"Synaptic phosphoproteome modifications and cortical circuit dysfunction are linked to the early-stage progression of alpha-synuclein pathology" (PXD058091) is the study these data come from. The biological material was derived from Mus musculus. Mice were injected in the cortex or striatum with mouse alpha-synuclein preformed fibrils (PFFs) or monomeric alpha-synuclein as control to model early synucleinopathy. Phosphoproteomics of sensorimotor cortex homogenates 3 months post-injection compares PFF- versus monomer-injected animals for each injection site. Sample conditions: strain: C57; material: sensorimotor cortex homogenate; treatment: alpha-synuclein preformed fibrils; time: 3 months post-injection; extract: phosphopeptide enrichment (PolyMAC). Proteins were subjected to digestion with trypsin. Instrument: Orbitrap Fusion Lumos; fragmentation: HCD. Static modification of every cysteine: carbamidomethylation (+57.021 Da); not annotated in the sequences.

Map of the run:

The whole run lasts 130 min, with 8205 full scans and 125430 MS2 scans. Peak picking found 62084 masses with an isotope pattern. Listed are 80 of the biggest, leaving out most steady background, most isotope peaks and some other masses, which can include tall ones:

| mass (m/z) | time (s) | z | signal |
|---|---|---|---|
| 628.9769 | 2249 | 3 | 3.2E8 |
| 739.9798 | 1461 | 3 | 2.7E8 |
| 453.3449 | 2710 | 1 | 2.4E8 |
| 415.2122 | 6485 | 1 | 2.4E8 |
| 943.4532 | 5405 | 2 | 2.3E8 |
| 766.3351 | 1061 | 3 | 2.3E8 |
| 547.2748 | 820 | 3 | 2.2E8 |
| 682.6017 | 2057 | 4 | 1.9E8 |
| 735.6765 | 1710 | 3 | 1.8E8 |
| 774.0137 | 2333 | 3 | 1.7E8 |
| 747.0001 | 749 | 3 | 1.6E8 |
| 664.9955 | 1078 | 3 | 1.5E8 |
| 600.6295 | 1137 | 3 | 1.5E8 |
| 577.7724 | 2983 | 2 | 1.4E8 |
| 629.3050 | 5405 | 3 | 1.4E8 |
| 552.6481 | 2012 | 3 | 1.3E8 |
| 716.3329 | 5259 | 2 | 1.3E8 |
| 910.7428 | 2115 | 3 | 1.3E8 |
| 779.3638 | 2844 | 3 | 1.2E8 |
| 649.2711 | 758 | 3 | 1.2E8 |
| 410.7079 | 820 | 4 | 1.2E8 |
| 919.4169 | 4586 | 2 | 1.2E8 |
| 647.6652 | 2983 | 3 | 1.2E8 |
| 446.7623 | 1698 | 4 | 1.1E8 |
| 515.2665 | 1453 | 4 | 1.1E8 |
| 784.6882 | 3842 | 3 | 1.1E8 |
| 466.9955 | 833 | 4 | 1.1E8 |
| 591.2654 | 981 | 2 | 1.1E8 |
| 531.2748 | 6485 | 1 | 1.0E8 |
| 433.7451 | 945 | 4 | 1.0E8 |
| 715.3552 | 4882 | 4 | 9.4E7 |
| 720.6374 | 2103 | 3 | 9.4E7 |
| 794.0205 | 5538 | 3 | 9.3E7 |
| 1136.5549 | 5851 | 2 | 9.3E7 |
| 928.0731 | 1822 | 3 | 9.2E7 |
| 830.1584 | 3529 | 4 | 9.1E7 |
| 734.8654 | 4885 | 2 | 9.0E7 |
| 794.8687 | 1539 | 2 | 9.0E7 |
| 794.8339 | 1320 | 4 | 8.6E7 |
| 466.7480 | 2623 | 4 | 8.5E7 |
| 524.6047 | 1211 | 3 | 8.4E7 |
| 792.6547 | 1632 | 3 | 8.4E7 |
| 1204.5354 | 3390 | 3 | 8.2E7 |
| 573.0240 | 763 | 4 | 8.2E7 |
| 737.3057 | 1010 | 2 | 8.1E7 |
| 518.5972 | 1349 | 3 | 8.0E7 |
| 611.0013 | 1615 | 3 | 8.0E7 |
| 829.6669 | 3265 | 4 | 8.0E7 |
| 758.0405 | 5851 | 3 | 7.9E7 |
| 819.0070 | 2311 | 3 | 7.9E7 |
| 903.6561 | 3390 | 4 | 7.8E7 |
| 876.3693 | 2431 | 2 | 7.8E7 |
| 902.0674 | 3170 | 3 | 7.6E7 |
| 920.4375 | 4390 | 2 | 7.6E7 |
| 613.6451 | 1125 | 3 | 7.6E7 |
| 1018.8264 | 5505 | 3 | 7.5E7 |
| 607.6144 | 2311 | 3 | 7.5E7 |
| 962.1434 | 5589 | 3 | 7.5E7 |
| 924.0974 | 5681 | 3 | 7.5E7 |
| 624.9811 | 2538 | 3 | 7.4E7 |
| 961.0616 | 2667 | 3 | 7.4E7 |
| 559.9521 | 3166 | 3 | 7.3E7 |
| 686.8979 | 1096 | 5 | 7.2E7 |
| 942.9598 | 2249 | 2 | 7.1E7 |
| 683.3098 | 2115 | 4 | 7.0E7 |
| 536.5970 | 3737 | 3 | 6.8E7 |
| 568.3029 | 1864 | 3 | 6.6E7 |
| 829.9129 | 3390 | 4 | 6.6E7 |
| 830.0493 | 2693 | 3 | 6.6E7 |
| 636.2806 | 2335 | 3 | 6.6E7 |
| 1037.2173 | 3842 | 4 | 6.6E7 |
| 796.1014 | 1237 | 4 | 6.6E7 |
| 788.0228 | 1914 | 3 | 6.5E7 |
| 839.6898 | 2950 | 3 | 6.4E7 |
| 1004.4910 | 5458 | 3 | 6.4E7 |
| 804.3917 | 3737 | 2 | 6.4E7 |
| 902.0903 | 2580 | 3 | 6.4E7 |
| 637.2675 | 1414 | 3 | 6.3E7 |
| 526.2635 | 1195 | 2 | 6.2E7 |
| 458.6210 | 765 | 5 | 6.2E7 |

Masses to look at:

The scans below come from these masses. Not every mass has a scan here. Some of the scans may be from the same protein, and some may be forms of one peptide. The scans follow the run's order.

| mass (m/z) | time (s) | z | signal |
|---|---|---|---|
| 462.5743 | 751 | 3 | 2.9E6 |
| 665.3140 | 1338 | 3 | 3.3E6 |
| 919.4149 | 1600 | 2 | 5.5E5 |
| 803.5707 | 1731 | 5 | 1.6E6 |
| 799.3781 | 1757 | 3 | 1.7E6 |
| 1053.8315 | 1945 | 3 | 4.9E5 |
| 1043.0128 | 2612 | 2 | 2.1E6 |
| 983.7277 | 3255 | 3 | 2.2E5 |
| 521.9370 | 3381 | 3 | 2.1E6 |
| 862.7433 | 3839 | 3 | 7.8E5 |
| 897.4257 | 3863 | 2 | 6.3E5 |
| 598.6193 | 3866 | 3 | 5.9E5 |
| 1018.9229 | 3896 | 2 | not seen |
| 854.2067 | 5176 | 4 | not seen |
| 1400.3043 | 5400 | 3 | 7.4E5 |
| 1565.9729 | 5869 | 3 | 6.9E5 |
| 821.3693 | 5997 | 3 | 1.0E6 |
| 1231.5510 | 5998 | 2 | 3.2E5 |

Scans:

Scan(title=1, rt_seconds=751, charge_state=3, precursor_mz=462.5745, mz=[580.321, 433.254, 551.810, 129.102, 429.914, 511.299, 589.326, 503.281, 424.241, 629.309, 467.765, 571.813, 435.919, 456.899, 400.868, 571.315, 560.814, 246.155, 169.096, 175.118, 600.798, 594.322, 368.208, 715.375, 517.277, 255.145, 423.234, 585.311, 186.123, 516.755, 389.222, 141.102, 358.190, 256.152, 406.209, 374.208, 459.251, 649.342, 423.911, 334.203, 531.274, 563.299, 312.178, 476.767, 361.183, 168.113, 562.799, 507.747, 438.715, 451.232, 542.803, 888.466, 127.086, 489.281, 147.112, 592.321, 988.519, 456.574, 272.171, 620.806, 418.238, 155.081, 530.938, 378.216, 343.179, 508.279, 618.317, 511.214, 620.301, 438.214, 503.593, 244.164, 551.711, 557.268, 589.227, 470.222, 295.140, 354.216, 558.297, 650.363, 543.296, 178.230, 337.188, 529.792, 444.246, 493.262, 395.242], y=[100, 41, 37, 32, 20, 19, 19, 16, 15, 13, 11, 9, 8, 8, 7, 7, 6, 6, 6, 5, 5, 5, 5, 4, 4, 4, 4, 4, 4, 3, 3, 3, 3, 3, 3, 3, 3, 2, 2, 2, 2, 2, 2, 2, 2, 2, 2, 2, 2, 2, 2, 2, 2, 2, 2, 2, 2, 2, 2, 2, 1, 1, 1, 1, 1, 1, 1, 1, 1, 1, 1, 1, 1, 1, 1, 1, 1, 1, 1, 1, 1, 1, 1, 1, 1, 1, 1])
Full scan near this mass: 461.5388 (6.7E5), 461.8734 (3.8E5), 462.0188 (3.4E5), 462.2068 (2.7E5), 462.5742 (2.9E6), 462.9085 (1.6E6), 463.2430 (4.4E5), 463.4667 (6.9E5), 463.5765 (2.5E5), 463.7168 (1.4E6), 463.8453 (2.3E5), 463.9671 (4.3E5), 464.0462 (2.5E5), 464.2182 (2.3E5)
Likeliest peptide: KGPAS[+79.9663]PTRPAAPR [near certain, 99%]
Peak identities: 175.118 y1, 272.171 y2, 511.299 y5, 256.152 y5++, 334.203 y6++, 433.254 y8++, 516.755 y9++, 600.798 y11++, 400.868 y11+++, 629.309 y12++, 186.123 b2, 354.216 b4, 438.214 b8++, 255.145 y2-NH3, 650.363 y6-NH3, 467.765 y9-H3PO4++, 507.747 y9-H2O++, 503.281 y10-H3PO4++, 551.810 y11-H3PO4++, 580.321 y12-H3PO4++, 620.301 y12-H2O++, 168.113 b2-H2O, 169.096 b2-NH3, 337.188 b4-NH3, 423.234 b5-H3PO4, 389.222 b8-H3PO4++, 429.914 parent-H3PO4+++, 456.574 parent-H2O+++, 456.899 parent-NH3+++, 127.086 GP-CO internal, 155.081 GP internal, 620.806 y12-H2O++ iso1

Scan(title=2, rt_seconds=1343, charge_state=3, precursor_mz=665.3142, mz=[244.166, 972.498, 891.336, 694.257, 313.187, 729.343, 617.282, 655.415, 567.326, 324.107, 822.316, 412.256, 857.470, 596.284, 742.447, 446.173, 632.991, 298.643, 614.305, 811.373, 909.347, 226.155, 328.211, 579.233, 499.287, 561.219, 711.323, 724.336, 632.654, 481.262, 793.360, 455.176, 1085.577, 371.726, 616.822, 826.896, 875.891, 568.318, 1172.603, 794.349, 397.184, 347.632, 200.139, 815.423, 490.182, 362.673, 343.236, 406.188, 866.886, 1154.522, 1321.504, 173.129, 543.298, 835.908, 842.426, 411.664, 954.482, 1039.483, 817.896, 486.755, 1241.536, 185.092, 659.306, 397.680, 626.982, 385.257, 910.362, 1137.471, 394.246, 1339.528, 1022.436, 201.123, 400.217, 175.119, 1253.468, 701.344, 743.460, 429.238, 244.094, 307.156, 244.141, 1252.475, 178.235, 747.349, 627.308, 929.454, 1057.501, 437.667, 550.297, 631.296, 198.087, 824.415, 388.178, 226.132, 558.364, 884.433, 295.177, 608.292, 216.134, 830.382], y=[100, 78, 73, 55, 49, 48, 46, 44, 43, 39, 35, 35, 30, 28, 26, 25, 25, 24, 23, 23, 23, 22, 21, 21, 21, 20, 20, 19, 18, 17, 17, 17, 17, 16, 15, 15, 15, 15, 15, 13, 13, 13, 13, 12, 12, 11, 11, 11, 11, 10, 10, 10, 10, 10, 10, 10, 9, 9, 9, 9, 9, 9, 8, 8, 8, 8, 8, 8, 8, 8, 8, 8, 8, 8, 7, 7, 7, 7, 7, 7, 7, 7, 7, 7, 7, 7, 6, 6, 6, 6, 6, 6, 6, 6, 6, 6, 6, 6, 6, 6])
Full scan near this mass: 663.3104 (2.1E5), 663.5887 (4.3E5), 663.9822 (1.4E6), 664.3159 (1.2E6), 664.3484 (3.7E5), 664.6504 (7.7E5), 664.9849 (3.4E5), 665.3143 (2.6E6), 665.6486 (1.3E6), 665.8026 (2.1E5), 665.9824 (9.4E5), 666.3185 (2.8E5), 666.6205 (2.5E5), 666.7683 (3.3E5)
Likeliest peptide: RS[+79.9663]PSADQSLDDSPSKVPK [near certain, 98%]
Peak identities: 244.166 y2, 343.236 y3, 558.364 y5, 655.415 y6, 328.211 y6++, 742.447 y7, 371.726 y7++, 857.470 y8, 429.238 y8++, 972.498 y9, 486.755 y9++, 1085.577 y10, 543.298 y10++, 1172.603 y11, 835.908 y16++, 324.107 b2, 579.233 b5, 694.257 b6, 347.632 b6++, 822.316 b7, 411.664 b7++, 909.347 b8, 455.176 b8++, 1022.436 b9, 1137.471 b10, 1252.475 b11, 1339.528 b12, 875.891 b16++, 226.155 y2-H2O, 954.482 y9-H2O, 226.132 b2-H3PO4, 490.182 b4-H2O, 561.219 b5-H2O, 596.284 b6-H3PO4, 298.643 b6-H3PO4++, 724.336 b7-H3PO4, 362.673 b7-H3PO4++, 811.373 b8-H3PO4, 891.336 b8-H2O, 406.188 b8-H3PO4++, 446.173 b8-H2O++, 1039.483 b10-H3PO4, 1154.522 b11-H3PO4, 1241.536 b12-H3PO4, 1321.504 b12-H2O, 826.896 b16-H3PO4++, 866.886 b16-H2O++, 632.654 parent-H3PO4+++, 659.306 parent-H2O+++, 173.129 SL-CO internal, 185.092 PS internal, 201.123 SL internal, 216.134 SK internal, 244.094 DQ internal, 295.177 PSK-H2O internal, 313.187 PSK internal, 400.217 SPSK internal, 412.256 PSKV internal, 632.991 parent-H3PO4+++ iso1, 1253.468 b11 iso1

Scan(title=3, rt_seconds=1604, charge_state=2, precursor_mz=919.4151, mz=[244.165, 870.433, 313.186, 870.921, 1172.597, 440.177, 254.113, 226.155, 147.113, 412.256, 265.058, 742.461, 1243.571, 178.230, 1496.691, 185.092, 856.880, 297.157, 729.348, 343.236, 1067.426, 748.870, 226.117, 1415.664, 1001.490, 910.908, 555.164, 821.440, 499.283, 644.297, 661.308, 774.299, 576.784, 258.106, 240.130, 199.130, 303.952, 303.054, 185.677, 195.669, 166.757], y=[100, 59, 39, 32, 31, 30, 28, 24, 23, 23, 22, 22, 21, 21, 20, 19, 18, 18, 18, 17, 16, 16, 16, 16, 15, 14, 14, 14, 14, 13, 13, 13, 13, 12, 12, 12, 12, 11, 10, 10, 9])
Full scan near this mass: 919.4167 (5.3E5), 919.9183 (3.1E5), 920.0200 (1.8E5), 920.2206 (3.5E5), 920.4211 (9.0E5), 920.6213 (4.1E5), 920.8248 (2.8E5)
Likeliest peptide: S[+79.9663]PSADQSLDDSPSKVPK [toss-up, 45%]; or SPS[+79.9663]ADQSLDDSPSKVPK [long shot, 25%]; or SPSADQSLDDS[+79.9663]PSKVPK [long shot, 10%]
Peak identities (top candidate): 147.113 y1, 244.165 y2, 343.236 y3, 265.058 b2, 226.155 y2-H2O, 254.113 b3-H3PO4, 440.177 b5-H3PO4, 1496.691 b15-H3PO4, 910.908 parent-NH3++, 313.186 PSK internal, 412.256 PSKV internal

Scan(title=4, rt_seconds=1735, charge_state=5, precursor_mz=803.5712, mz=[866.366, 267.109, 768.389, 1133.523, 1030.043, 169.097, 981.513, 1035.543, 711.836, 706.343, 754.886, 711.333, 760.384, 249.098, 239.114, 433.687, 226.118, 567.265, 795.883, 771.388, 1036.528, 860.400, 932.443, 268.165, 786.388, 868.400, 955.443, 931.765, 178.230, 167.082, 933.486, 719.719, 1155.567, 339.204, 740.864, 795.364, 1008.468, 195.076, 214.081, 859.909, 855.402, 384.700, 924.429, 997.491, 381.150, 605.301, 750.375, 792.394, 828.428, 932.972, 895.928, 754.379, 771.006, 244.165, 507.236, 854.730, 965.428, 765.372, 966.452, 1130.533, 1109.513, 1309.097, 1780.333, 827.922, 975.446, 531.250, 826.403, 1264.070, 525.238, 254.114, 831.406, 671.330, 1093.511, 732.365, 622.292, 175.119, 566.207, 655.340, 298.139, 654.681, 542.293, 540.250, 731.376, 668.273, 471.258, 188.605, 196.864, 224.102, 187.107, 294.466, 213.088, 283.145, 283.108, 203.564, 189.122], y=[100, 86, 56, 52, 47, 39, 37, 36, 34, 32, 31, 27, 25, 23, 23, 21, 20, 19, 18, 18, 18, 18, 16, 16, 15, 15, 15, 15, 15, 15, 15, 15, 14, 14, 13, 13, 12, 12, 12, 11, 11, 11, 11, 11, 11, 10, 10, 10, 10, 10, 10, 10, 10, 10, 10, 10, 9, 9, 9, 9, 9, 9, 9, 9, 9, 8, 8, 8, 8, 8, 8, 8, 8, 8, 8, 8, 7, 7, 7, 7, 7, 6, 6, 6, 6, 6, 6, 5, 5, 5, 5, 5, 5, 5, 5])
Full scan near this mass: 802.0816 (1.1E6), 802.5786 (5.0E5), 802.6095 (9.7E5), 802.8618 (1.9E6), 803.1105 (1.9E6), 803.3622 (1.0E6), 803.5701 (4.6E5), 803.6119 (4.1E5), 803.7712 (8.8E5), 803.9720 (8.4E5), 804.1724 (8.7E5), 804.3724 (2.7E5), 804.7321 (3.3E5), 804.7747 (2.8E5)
Likeliest peptide: HEPLQPSAHHSAEPAEAGKAETSESSGSAPAVPEASAS[+79.9663]PK [likely, 75%]; or HEPLQPSAHHSAEPAEAGKAETSESSGSAPAVPEAS[+79.9663]ASPK [long shot, 15%]
Peak identities (top candidate): 244.165 y2, 866.366 y8, 433.687 y8++, 965.428 y9, 1133.523 y11, 567.265 y11++, 931.765 y29+++, 267.109 b2, 605.301 b5, 997.491 b9, 711.333 b13++, 795.364 b15++, 859.909 b16++, 860.400 b25+++, 471.258 y5-H3PO4, 542.293 y6-H3PO4, 671.330 y7-H3PO4, 768.389 y8-H3PO4, 384.700 y8-H3PO4++, 1035.543 y11-H3PO4, 249.098 b2-H2O, 771.388 b7-H2O, 239.114 a2, 268.165 PAV internal, 298.139 AEP internal, 339.204 PLQ internal, 711.836 b13++ iso1

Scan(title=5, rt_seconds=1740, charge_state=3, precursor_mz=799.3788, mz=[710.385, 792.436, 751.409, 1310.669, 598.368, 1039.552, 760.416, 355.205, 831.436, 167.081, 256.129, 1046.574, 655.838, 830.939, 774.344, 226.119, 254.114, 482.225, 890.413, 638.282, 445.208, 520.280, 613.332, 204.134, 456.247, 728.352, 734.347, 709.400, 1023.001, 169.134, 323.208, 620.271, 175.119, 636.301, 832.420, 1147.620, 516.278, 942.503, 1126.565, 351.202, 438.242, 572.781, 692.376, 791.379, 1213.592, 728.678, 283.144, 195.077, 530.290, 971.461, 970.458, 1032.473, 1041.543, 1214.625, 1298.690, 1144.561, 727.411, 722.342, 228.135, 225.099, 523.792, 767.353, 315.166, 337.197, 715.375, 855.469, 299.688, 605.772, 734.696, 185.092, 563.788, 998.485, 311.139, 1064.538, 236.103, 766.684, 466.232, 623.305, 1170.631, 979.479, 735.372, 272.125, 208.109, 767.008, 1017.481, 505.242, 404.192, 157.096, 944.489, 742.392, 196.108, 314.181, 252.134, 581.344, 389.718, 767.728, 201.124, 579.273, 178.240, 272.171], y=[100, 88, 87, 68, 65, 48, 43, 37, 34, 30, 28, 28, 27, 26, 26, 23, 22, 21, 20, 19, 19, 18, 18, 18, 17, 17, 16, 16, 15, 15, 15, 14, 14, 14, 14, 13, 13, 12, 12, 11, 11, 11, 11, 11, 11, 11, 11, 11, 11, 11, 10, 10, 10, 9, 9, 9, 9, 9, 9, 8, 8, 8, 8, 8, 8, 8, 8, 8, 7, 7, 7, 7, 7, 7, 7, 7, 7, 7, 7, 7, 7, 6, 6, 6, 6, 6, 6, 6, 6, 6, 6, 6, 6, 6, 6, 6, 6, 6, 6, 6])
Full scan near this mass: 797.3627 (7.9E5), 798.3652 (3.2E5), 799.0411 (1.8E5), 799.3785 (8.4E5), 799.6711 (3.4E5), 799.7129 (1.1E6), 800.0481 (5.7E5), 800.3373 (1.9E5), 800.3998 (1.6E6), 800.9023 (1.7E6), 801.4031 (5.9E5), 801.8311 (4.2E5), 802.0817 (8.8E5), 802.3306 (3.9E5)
Likeliest peptide: SS[+79.9663]PPATDPGPVPSSPSQEPPTKR [toss-up, 45%]; or S[+79.9663]SPPATDPGPVPSSPSQEPPTKR [long shot, 20%]; or SSPPAT[+79.9663]DPGPVPSSPSQEPPTKR [long shot, 20%]
Peak identities (top candidate): 175.119 y1, 598.368 y5, 299.688 y5++, 727.411 y6, 855.469 y7, 942.503 y8, 1039.552 y9, 520.280 y9++, 563.788 y10++, 1310.669 y12, 655.838 y12++, 830.939 y16++, 581.344 y5-NH3, 709.400 y6-H2O, 710.385 y6-NH3, 355.205 y6-H2O++, 254.114 b3-H3PO4, 638.282 b7-H3PO4, 252.134 PGP internal, 272.125 PSS internal, 351.202 PGPV internal, 482.225 PPATD internal, 579.273 PPATDP internal, 636.301 PSQEPP internal, 831.436 y16++ iso1

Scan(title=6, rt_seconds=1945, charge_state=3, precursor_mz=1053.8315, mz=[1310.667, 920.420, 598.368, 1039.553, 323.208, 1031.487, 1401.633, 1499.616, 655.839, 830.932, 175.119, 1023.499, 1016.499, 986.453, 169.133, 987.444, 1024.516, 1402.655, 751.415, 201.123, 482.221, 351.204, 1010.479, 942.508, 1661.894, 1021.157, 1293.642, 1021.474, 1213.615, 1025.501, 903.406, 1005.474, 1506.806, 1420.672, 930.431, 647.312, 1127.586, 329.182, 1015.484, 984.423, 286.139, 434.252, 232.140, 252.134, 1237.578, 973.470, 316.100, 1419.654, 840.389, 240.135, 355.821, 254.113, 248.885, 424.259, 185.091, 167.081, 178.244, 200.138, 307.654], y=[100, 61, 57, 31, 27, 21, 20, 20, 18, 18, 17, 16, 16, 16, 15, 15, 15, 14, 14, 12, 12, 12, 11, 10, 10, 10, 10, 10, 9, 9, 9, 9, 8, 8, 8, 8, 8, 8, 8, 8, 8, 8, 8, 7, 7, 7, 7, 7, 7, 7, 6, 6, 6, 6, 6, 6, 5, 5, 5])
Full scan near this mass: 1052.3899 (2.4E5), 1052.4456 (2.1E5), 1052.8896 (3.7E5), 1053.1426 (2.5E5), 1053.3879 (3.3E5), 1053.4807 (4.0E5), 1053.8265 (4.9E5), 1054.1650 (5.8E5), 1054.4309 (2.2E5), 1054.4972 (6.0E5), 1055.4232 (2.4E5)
Likeliest peptide: YGGSVGSRSS[+79.9663]PPATDPGPVPSSPSQEPPTKR [toss-up, 50%]; or YGGS[+79.9663]VGSRSSPPATDPGPVPSSPSQEPPTKR [long shot, 15%]; or YGGSVGSRS[+79.9663]SPPATDPGPVPSSPSQEPPTKR [long shot, 10%]; or YGGSVGS[+79.9663]RSSPPATDPGPVPSSPSQEPPTKR [long shot, 10%]
Peak identities (top candidate): 175.119 y1, 598.368 y5, 942.508 y8, 1039.553 y9, 1213.615 y11, 1310.667 y12, 655.839 y12++, 1506.806 y14, 830.932 y16++, 1499.616 b15, 1293.642 y12-NH3, 920.420 b10-H3PO4, 1401.633 b15-H3PO4, 167.081 PS-H2O internal, 185.091 PS internal, 252.134 PGP internal, 351.204 PGPV internal, 482.221 PPATD internal

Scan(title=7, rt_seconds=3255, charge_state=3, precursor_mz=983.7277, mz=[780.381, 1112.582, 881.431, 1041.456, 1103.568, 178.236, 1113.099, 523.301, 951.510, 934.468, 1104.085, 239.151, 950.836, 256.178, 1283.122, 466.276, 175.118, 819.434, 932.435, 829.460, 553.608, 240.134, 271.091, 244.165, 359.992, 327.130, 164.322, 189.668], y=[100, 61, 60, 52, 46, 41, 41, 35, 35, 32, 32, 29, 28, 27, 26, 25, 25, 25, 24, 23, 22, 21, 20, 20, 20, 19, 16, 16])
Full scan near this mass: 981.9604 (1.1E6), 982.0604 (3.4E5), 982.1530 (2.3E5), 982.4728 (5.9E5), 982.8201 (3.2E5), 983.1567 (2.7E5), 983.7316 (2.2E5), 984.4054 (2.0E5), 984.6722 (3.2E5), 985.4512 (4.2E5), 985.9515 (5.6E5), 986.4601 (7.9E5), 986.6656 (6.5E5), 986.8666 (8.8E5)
Likeliest peptide: VRPYIAEGES[+79.9663]DTDS[+79.9663]DLCTPCGPPPR [toss-up, 45%]; or VRPYIAEGESDT[+79.9663]DS[+79.9663]DLCTPCGPPPR [long shot, 25%]; or VRPYIAEGES[+79.9663]DT[+79.9663]DSDLCTPCGPPPR [long shot, 20%]
Peak identities (top candidate): 175.118 y1, 466.276 y4, 523.301 y5, 780.381 y7, 881.431 y8, 1041.456 y9, 256.178 b2, 829.460 b7, 239.151 b2-NH3

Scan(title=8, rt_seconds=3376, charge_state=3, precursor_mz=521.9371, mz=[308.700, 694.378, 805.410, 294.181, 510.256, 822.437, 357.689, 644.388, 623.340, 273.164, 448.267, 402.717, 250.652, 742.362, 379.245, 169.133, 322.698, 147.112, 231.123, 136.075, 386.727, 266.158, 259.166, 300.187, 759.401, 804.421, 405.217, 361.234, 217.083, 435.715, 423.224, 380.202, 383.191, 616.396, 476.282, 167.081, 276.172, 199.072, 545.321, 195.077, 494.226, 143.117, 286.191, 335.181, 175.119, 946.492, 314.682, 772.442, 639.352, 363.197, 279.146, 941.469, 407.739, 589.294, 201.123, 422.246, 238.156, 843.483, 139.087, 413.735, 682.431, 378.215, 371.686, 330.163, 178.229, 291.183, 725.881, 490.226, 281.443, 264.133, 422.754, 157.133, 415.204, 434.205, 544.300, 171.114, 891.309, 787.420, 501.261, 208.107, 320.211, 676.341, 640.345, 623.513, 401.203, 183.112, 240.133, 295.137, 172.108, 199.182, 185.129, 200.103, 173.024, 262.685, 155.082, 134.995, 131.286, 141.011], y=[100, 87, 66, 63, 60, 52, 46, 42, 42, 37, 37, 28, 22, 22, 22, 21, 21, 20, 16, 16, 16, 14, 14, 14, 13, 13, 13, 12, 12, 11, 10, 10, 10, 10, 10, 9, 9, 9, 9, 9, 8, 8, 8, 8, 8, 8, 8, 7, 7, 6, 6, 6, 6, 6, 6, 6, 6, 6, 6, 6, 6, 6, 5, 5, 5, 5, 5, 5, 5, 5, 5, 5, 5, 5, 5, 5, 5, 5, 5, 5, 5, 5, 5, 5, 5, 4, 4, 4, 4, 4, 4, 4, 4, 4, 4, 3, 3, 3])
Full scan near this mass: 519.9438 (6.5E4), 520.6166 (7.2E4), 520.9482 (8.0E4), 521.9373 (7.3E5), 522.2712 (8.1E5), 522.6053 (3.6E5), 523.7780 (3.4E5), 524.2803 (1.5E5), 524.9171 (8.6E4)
Likeliest peptide: KHIS[+79.9663]PVQALSEFK [near certain, 99%]
Peak identities: 147.112 y1, 294.181 y2, 423.224 y3, 510.256 y4, 623.340 y5, 694.378 y6, 822.437 y7, 266.158 b2, 379.245 b3, 742.362 b6, 371.686 b6++, 435.715 b7++, 941.469 b8, 276.172 y2-H2O, 405.217 y3-H2O, 804.421 y7-H2O, 805.410 y7-NH3, 402.717 y7-H2O++, 361.234 b3-H2O, 448.267 b4-H3PO4, 545.321 b5-H3PO4, 273.164 b5-H3PO4++, 644.388 b6-H3PO4, 322.698 b6-H3PO4++, 772.442 b7-H3PO4, 386.727 b7-H3PO4++, 843.483 b8-H3PO4, 422.246 b8-H3PO4++, 157.133 AL-CO internal, 172.108 QA-CO internal, 183.112 LS-H2O internal, 185.129 AL internal, 199.072 SE-H2O internal, 200.103 QA internal, 201.123 LS internal, 217.083 SE internal, 401.203 ALSE internal

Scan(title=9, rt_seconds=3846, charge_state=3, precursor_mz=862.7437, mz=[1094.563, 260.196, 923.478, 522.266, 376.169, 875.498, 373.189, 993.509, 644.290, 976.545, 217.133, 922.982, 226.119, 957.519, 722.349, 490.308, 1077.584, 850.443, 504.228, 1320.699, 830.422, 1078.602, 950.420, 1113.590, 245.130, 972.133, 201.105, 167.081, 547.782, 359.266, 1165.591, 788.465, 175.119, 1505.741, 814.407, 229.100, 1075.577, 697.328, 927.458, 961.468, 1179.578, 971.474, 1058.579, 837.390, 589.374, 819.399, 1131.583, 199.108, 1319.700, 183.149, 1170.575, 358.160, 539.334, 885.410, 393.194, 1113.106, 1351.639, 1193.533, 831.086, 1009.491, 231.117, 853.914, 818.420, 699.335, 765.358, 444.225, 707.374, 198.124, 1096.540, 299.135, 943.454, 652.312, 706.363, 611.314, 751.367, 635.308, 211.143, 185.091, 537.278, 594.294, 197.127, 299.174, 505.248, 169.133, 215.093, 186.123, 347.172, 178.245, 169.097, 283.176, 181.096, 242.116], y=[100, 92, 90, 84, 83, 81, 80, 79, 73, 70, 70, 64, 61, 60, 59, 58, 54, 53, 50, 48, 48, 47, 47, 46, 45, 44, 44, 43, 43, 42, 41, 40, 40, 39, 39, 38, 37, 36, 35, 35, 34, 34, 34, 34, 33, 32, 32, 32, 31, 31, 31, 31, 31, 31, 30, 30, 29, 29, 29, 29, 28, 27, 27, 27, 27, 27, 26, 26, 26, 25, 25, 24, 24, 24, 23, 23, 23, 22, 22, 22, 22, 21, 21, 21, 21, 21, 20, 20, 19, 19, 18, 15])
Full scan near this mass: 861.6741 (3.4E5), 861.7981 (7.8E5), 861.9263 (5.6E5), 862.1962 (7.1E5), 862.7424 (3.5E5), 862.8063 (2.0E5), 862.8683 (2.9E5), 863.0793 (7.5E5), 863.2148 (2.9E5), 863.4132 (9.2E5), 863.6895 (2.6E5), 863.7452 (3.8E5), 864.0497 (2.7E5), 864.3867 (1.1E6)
Likeliest peptide: MPFQAS[+79.9663]PGGKGEGGGATTSAQVMVIK [near certain, 99%]
Peak identities: 260.196 y2, 359.266 y3, 490.308 y4, 589.374 y5, 788.465 y7, 875.498 y8, 976.545 y9, 1077.584 y10, 1319.700 y14, 922.982 y20++, 229.100 b2, 376.169 b3, 504.228 b4, 358.160 b3-H2O, 644.290 b6-H3PO4, 201.105 a2, 299.174 AQV internal, 347.172 FQA internal, 373.189 PFQ internal, 444.225 PFQA internal, 923.478 y20++ iso1, 1320.699 y14 iso1

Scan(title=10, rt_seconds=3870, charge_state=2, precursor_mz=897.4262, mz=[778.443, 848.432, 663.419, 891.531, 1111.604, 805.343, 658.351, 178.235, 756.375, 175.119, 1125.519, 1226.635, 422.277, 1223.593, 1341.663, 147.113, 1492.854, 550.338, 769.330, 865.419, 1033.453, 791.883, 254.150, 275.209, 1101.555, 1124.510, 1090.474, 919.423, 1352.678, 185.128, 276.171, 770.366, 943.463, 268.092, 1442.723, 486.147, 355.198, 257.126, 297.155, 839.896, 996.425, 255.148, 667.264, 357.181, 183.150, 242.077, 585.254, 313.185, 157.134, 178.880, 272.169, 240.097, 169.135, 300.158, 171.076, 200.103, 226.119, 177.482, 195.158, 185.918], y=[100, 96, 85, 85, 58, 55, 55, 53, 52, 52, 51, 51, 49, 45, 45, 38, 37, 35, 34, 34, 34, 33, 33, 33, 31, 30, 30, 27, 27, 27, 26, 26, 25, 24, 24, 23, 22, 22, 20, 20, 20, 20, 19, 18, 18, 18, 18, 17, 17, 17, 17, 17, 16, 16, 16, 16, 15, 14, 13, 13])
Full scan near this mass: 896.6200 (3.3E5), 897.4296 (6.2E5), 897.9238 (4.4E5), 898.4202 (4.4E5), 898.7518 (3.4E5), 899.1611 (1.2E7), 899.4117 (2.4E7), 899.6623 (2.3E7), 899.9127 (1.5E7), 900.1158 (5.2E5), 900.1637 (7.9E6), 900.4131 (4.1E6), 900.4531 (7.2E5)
Likeliest peptide: LAS[+79.9663]TDDGYIDLQFKK [very likely, 95%]
Peak identities: 147.113 y1, 275.209 y2, 422.277 y3, 550.338 y4, 663.419 y5, 778.443 y6, 891.531 y7, 1111.604 y9, 1226.635 y10, 1341.663 y11, 1442.723 y12, 185.128 b2, 756.375 y13-H3PO4++, 791.883 y14-H3PO4++, 254.150 b3-H3PO4, 355.198 b4-H3PO4, 585.254 b6-H3PO4, 805.343 b8-H3PO4, 1033.453 b10-H3PO4, 157.134 a2, 848.432 parent-H3PO4++, 276.171 FK internal

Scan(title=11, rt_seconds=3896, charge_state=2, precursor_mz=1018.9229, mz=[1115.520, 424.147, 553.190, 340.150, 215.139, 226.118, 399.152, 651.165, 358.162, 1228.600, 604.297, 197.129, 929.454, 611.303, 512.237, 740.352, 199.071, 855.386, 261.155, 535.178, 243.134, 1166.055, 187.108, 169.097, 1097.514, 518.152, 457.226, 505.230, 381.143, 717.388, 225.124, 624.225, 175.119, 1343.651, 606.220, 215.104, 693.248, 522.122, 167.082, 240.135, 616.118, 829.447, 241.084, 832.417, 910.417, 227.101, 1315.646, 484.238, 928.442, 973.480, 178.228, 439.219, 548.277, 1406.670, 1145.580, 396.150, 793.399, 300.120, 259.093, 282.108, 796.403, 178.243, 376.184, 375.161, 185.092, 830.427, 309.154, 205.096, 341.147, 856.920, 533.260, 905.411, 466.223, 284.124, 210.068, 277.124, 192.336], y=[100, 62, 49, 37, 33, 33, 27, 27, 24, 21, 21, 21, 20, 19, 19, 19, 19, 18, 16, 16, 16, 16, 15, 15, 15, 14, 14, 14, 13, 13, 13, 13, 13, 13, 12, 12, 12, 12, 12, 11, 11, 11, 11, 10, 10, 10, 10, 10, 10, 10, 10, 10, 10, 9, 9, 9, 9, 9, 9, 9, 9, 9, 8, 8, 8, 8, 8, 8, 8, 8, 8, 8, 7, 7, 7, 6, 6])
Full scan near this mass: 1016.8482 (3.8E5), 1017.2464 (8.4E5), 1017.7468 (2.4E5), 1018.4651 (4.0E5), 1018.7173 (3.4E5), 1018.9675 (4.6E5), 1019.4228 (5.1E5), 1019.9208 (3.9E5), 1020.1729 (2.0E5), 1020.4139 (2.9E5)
Likeliest peptide: [-17.0265]-QNS[+79.9663]EEASLPGEDIVEDNK [near certain, 99%]
Peak identities: 261.155 y2, 376.184 y3, 505.230 y4, 604.297 y5, 717.388 y6, 832.417 y7, 1115.520 y10, 1228.600 y11, 1315.646 y12, 522.122 b4, 651.165 b5, 1097.514 y10-H2O, 424.147 b4-H3PO4, 553.190 b5-H3PO4, 624.225 b6-H3PO4, 284.124 PGE internal, 340.150 EDI-H2O internal, 358.162 EDI internal, 399.152 PGED internal, 512.237 PGEDI internal, 611.303 PGEDIV internal

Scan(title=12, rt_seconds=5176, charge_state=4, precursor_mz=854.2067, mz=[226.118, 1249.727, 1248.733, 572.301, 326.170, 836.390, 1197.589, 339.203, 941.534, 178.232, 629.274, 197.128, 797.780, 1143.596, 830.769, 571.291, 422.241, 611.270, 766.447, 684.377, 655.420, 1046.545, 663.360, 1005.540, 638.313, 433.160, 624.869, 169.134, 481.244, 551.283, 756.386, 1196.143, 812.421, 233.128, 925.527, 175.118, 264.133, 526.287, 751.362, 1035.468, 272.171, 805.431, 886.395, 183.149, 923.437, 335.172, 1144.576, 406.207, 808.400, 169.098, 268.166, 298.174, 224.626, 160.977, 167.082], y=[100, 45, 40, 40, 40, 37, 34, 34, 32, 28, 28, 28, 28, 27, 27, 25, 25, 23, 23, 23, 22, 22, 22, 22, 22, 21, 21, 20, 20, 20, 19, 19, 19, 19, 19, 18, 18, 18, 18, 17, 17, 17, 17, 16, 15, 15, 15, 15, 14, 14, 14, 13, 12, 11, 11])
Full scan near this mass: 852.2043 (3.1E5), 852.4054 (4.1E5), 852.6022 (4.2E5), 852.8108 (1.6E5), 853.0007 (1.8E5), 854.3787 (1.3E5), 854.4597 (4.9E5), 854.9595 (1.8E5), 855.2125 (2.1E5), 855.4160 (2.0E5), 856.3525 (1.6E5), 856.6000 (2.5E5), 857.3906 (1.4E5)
Likeliest peptide: LQPQITMIPPSAQPPRTQT[+79.9663]PPLGQTPQLGLK [long shot, 10%]; or LQPQITMIPPS[+79.9663]AQPPRTQTPPLGQTPQLGLK [long shot, 10%]; or LQPQITMIPPSAQPPRT[+79.9663]QTPPLGQTPQLGLK [long shot, 5%]
Peak identities (top candidate): 655.420 y6, 941.534 y9, 1248.733 y12, 624.869 y12++, 339.203 b3, 812.421 b7, 925.527 b8, 1196.143 y23-H3PO4++, 1005.540 b9-NH3, 1249.727 y12 iso1

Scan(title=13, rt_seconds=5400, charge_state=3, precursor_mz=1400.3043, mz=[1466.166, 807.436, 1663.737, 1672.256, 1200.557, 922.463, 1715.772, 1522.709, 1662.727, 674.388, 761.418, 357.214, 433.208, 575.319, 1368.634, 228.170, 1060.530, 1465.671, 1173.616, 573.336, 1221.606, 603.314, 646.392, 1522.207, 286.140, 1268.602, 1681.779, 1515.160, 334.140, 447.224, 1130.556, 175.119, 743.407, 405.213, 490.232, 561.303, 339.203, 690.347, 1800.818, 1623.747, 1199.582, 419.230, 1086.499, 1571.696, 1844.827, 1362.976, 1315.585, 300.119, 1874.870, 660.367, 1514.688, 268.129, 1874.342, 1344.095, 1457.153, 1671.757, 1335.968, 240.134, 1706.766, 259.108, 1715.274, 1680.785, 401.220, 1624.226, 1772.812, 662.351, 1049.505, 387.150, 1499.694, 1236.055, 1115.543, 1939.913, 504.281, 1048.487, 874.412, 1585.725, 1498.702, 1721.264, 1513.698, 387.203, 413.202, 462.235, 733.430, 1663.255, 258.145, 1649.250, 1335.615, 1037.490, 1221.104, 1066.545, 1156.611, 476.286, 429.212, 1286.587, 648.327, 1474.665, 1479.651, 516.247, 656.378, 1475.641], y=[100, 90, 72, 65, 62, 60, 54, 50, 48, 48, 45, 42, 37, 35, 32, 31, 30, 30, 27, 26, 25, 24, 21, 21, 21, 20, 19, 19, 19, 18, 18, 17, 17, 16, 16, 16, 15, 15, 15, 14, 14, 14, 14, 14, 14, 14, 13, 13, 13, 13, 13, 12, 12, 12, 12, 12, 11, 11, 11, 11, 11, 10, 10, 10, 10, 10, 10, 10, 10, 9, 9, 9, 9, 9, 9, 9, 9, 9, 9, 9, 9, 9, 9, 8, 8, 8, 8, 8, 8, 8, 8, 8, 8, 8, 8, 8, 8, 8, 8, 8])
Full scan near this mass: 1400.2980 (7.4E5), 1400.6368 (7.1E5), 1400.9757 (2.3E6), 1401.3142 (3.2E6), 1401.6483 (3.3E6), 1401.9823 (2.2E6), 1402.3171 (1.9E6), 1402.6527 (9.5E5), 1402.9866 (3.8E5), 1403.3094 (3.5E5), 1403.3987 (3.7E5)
Likeliest peptide: AHFKVGESSEDVALEEETIY[+79.9663]ENEGFRPYTEDTLSAR [toss-up, 40%]; or AHFKVGESSEDVALEEETIYENEGFRPY[+79.9663]TEDTLSAR [long shot, 20%]
Peak identities (top candidate): 175.119 y1, 662.351 y6, 1236.055 y20++, 1457.153 y24++, 1672.256 y28++, 1715.772 y29++, 1286.587 b12, 1344.095 b23++, 387.203 y7-H2O++, 874.412 y8-H2O, 1037.490 y9-H2O, 1623.747 y14-H2O, 1663.255 y28-H2O++, 1663.737 y28-NH3++, 1706.766 y29-H2O++, 1268.602 b12-H2O, 1515.160 b26-H2O++

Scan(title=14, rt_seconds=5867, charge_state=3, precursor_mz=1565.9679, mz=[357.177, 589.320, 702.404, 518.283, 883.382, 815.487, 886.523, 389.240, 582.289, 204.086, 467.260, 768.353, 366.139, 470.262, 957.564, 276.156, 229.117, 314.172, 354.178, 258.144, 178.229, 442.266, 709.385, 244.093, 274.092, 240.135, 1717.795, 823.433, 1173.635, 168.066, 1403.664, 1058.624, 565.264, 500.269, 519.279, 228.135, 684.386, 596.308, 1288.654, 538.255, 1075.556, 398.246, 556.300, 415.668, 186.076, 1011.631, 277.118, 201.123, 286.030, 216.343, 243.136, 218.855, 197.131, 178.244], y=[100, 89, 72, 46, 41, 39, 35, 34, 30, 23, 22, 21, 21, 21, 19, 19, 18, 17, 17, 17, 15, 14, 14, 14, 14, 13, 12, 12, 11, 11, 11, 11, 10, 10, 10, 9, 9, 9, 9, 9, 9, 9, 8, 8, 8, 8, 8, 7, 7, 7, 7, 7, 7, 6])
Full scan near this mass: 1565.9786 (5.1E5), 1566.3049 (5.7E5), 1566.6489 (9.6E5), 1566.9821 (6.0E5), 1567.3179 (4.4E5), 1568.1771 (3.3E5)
Likeliest peptide: unassigned

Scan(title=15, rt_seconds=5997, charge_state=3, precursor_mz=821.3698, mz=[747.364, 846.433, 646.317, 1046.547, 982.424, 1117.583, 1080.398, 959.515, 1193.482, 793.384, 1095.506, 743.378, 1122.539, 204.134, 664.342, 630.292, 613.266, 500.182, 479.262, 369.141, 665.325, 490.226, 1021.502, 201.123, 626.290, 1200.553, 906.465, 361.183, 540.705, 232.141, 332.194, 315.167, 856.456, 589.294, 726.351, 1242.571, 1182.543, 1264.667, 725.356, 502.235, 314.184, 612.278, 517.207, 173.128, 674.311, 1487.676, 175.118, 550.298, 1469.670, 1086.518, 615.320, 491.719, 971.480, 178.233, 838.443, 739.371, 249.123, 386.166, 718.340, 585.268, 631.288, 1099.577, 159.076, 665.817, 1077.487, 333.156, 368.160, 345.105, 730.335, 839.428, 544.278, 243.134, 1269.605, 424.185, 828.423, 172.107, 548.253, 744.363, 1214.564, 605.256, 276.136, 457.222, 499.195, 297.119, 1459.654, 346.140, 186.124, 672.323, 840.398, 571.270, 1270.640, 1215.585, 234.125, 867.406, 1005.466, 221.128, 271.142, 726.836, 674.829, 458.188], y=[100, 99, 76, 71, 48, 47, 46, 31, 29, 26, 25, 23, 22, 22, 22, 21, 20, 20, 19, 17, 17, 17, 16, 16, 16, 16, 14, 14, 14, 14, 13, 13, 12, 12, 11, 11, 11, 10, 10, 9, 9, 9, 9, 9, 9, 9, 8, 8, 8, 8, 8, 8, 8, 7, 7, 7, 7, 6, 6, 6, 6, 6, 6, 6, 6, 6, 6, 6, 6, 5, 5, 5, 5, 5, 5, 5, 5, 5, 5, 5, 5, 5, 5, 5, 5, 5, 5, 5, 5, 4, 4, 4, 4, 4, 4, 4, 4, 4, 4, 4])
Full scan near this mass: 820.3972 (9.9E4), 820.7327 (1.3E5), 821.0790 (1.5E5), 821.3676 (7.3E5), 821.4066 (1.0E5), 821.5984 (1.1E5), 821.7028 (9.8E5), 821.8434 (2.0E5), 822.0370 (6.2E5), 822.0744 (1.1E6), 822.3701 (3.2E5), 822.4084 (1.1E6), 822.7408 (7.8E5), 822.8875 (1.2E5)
Likeliest peptide: SAES[+79.9663]PRDAADLFTDLENAFQGK [very likely, 90%]; or S[+79.9663]AESPRDAADLFTDLENAFQGK [long shot, 5%]
Peak identities (top candidate): 204.134 y2, 332.194 y3, 479.262 y4, 550.298 y5, 664.342 y6, 793.384 y7, 906.465 y8, 1021.502 y9, 1122.539 y10, 1269.605 y11, 159.076 b2, 1080.398 b10, 540.705 b10++, 1193.482 b11, 186.124 y2-H2O, 314.184 y3-H2O, 315.167 y3-NH3, 867.406 b9-H3PO4, 982.424 b10-H3PO4, 491.719 b10-H3PO4++, 1095.506 b11-H3PO4, 548.253 b11-H3PO4++, 1242.571 b12-H3PO4, 672.323 b13-H3PO4++, 333.156 NAF internal, 626.290 PRDAAD internal
Probable second peptide in the scan: QAADMILLDDNFASIVTGVEEGR, 3+, precursor 822.07. Ions: 175.118 y1, 232.141 y2, 271.142 b3, 361.183 y3, 386.166 b4, 490.226 y4, 517.207 b5, 589.294 y5, 630.292 b6, 646.317 y6, 743.378 b7, 747.364 y7, 846.433 y8, 856.456 b8, 959.515 y9, 971.480 b9, 1046.547 y10, 1086.518 b10, 1117.583 y11, 1200.553 b11

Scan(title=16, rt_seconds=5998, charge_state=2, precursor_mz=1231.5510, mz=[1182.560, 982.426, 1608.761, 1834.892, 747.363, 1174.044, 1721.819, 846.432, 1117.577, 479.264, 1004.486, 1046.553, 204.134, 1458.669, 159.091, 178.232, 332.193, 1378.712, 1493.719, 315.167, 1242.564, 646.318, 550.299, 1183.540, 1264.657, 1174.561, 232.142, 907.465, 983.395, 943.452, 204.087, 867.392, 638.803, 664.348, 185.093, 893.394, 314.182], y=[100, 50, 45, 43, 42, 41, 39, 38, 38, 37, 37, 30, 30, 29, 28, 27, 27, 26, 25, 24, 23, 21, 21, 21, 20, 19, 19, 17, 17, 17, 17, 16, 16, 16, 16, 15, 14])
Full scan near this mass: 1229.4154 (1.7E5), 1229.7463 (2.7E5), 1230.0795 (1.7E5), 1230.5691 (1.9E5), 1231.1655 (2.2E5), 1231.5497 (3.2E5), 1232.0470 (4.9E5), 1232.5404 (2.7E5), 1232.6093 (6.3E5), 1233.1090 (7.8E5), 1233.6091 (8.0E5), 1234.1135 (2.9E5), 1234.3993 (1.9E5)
The same neutral mass as scan 15, in a different charge state and at about the same time. Recurring here: that scan's y2, y3, y4, y5 and y6.
Likeliest peptide: SAES[+79.9663]PRDAADLFTDLENAFQGK [likely, 65%]; or S[+79.9663]AESPRDAADLFTDLENAFQGK [long shot, 20%]
Peak identities (top candidate): 204.134 y2, 332.193 y3, 479.264 y4, 550.299 y5, 664.348 y6, 1004.486 y18++, 314.182 y3-H2O, 315.167 y3-NH3, 867.392 b9-H3PO4, 982.426 b10-H3PO4, 1242.564 b12-H3PO4, 1458.669 b14-H3PO4, 1182.560 parent-H3PO4++

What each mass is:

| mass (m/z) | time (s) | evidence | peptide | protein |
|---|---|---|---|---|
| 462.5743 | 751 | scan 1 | KGPAS[+79.9663]PTRPAAPR | Dnm1 |
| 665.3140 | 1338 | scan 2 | RS[+79.9663]PSADQSLDDSPSKVPK | Kcnq2 (or a close relative) |
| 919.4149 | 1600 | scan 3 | S[+79.9663]PSADQSLDDSPSKVPK (site uncertain) | Kcnq2 (or a close relative) |
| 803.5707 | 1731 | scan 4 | HEPLQPSAHHSAEPAEAGKAETSESSGSAPAVPEASAS[+79.9663]PK (site uncertain) | Mecp2 |
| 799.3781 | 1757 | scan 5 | SS[+79.9663]PPATDPGPVPSSPSQEPPTKR (site uncertain) | Ubxn1 |
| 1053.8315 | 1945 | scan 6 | YGGSVGSRSS[+79.9663]PPATDPGPVPSSPSQEPPTKR (site uncertain) | Ubxn1 |
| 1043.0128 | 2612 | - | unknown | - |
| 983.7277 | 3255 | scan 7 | VRPYIAEGES[+79.9663]DTDS[+79.9663]DLCTPCGPPPR (site uncertain) | Kcnq2 (or a close relative) |
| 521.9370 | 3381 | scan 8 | KHIS[+79.9663]PVQALSEFK | Ctnna2 |
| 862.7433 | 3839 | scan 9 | MPFQAS[+79.9663]PGGKGEGGGATTSAQVMVIK | Mecp2 |
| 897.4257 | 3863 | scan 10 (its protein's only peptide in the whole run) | LAS[+79.9663]TDDGYIDLQFKK | Tmem230 (rests on one peptide) |
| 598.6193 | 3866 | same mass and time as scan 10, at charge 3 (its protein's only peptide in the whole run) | LAS[+79.9663]TDDGYIDLQFKK | Tmem230 (rests on one peptide) |
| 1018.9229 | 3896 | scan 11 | [-17.0265]-QNS[+79.9663]EEASLPGEDIVEDNK | Kcnq2 (or a close relative) |
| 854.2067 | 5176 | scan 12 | LQPQITMIPPSAQPPRTQT[+79.9663]PPLGQTPQLGLK (only a guess) | Eif4g2, if the peptide is right |
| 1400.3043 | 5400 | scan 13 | AHFKVGESSEDVALEEETIY[+79.9663]ENEGFRPYTEDTLSAR (only a guess) | Sh3pxd2a, if the peptide is right |
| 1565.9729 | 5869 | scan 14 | unknown | - |
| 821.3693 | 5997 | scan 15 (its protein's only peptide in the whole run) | SAES[+79.9663]PRDAADLFTDLENAFQGK (site uncertain) | Tubgcp3 (rests on one peptide) |
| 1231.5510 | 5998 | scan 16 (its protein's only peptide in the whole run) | SAES[+79.9663]PRDAADLFTDLENAFQGK (site uncertain) | Tubgcp3 (rests on one peptide) |

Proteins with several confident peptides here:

- Scans 2, 3, 7 and 11: 4 peptides of Isoform 12 of Potassium voltage-gated channel subfamily KQT member 2 (Kcnq2, Q9Z351-12). These scans cover residues 465-482, 505-522 and 828-852 of its 870 residues. Each could also come from a close relative.
- Scans 4 and 9: 2 peptides of Methyl-CpG-binding protein 2 (Mecp2, Q9Z2D6). These scans cover residues 43-82 and 224-249 of its 484 residues.
- Scans 5 and 6: 2 peptides of UBX domain-containing protein 1 (Ubxn1, Q922Y1). These scans cover residues 179-209 of its 297 residues.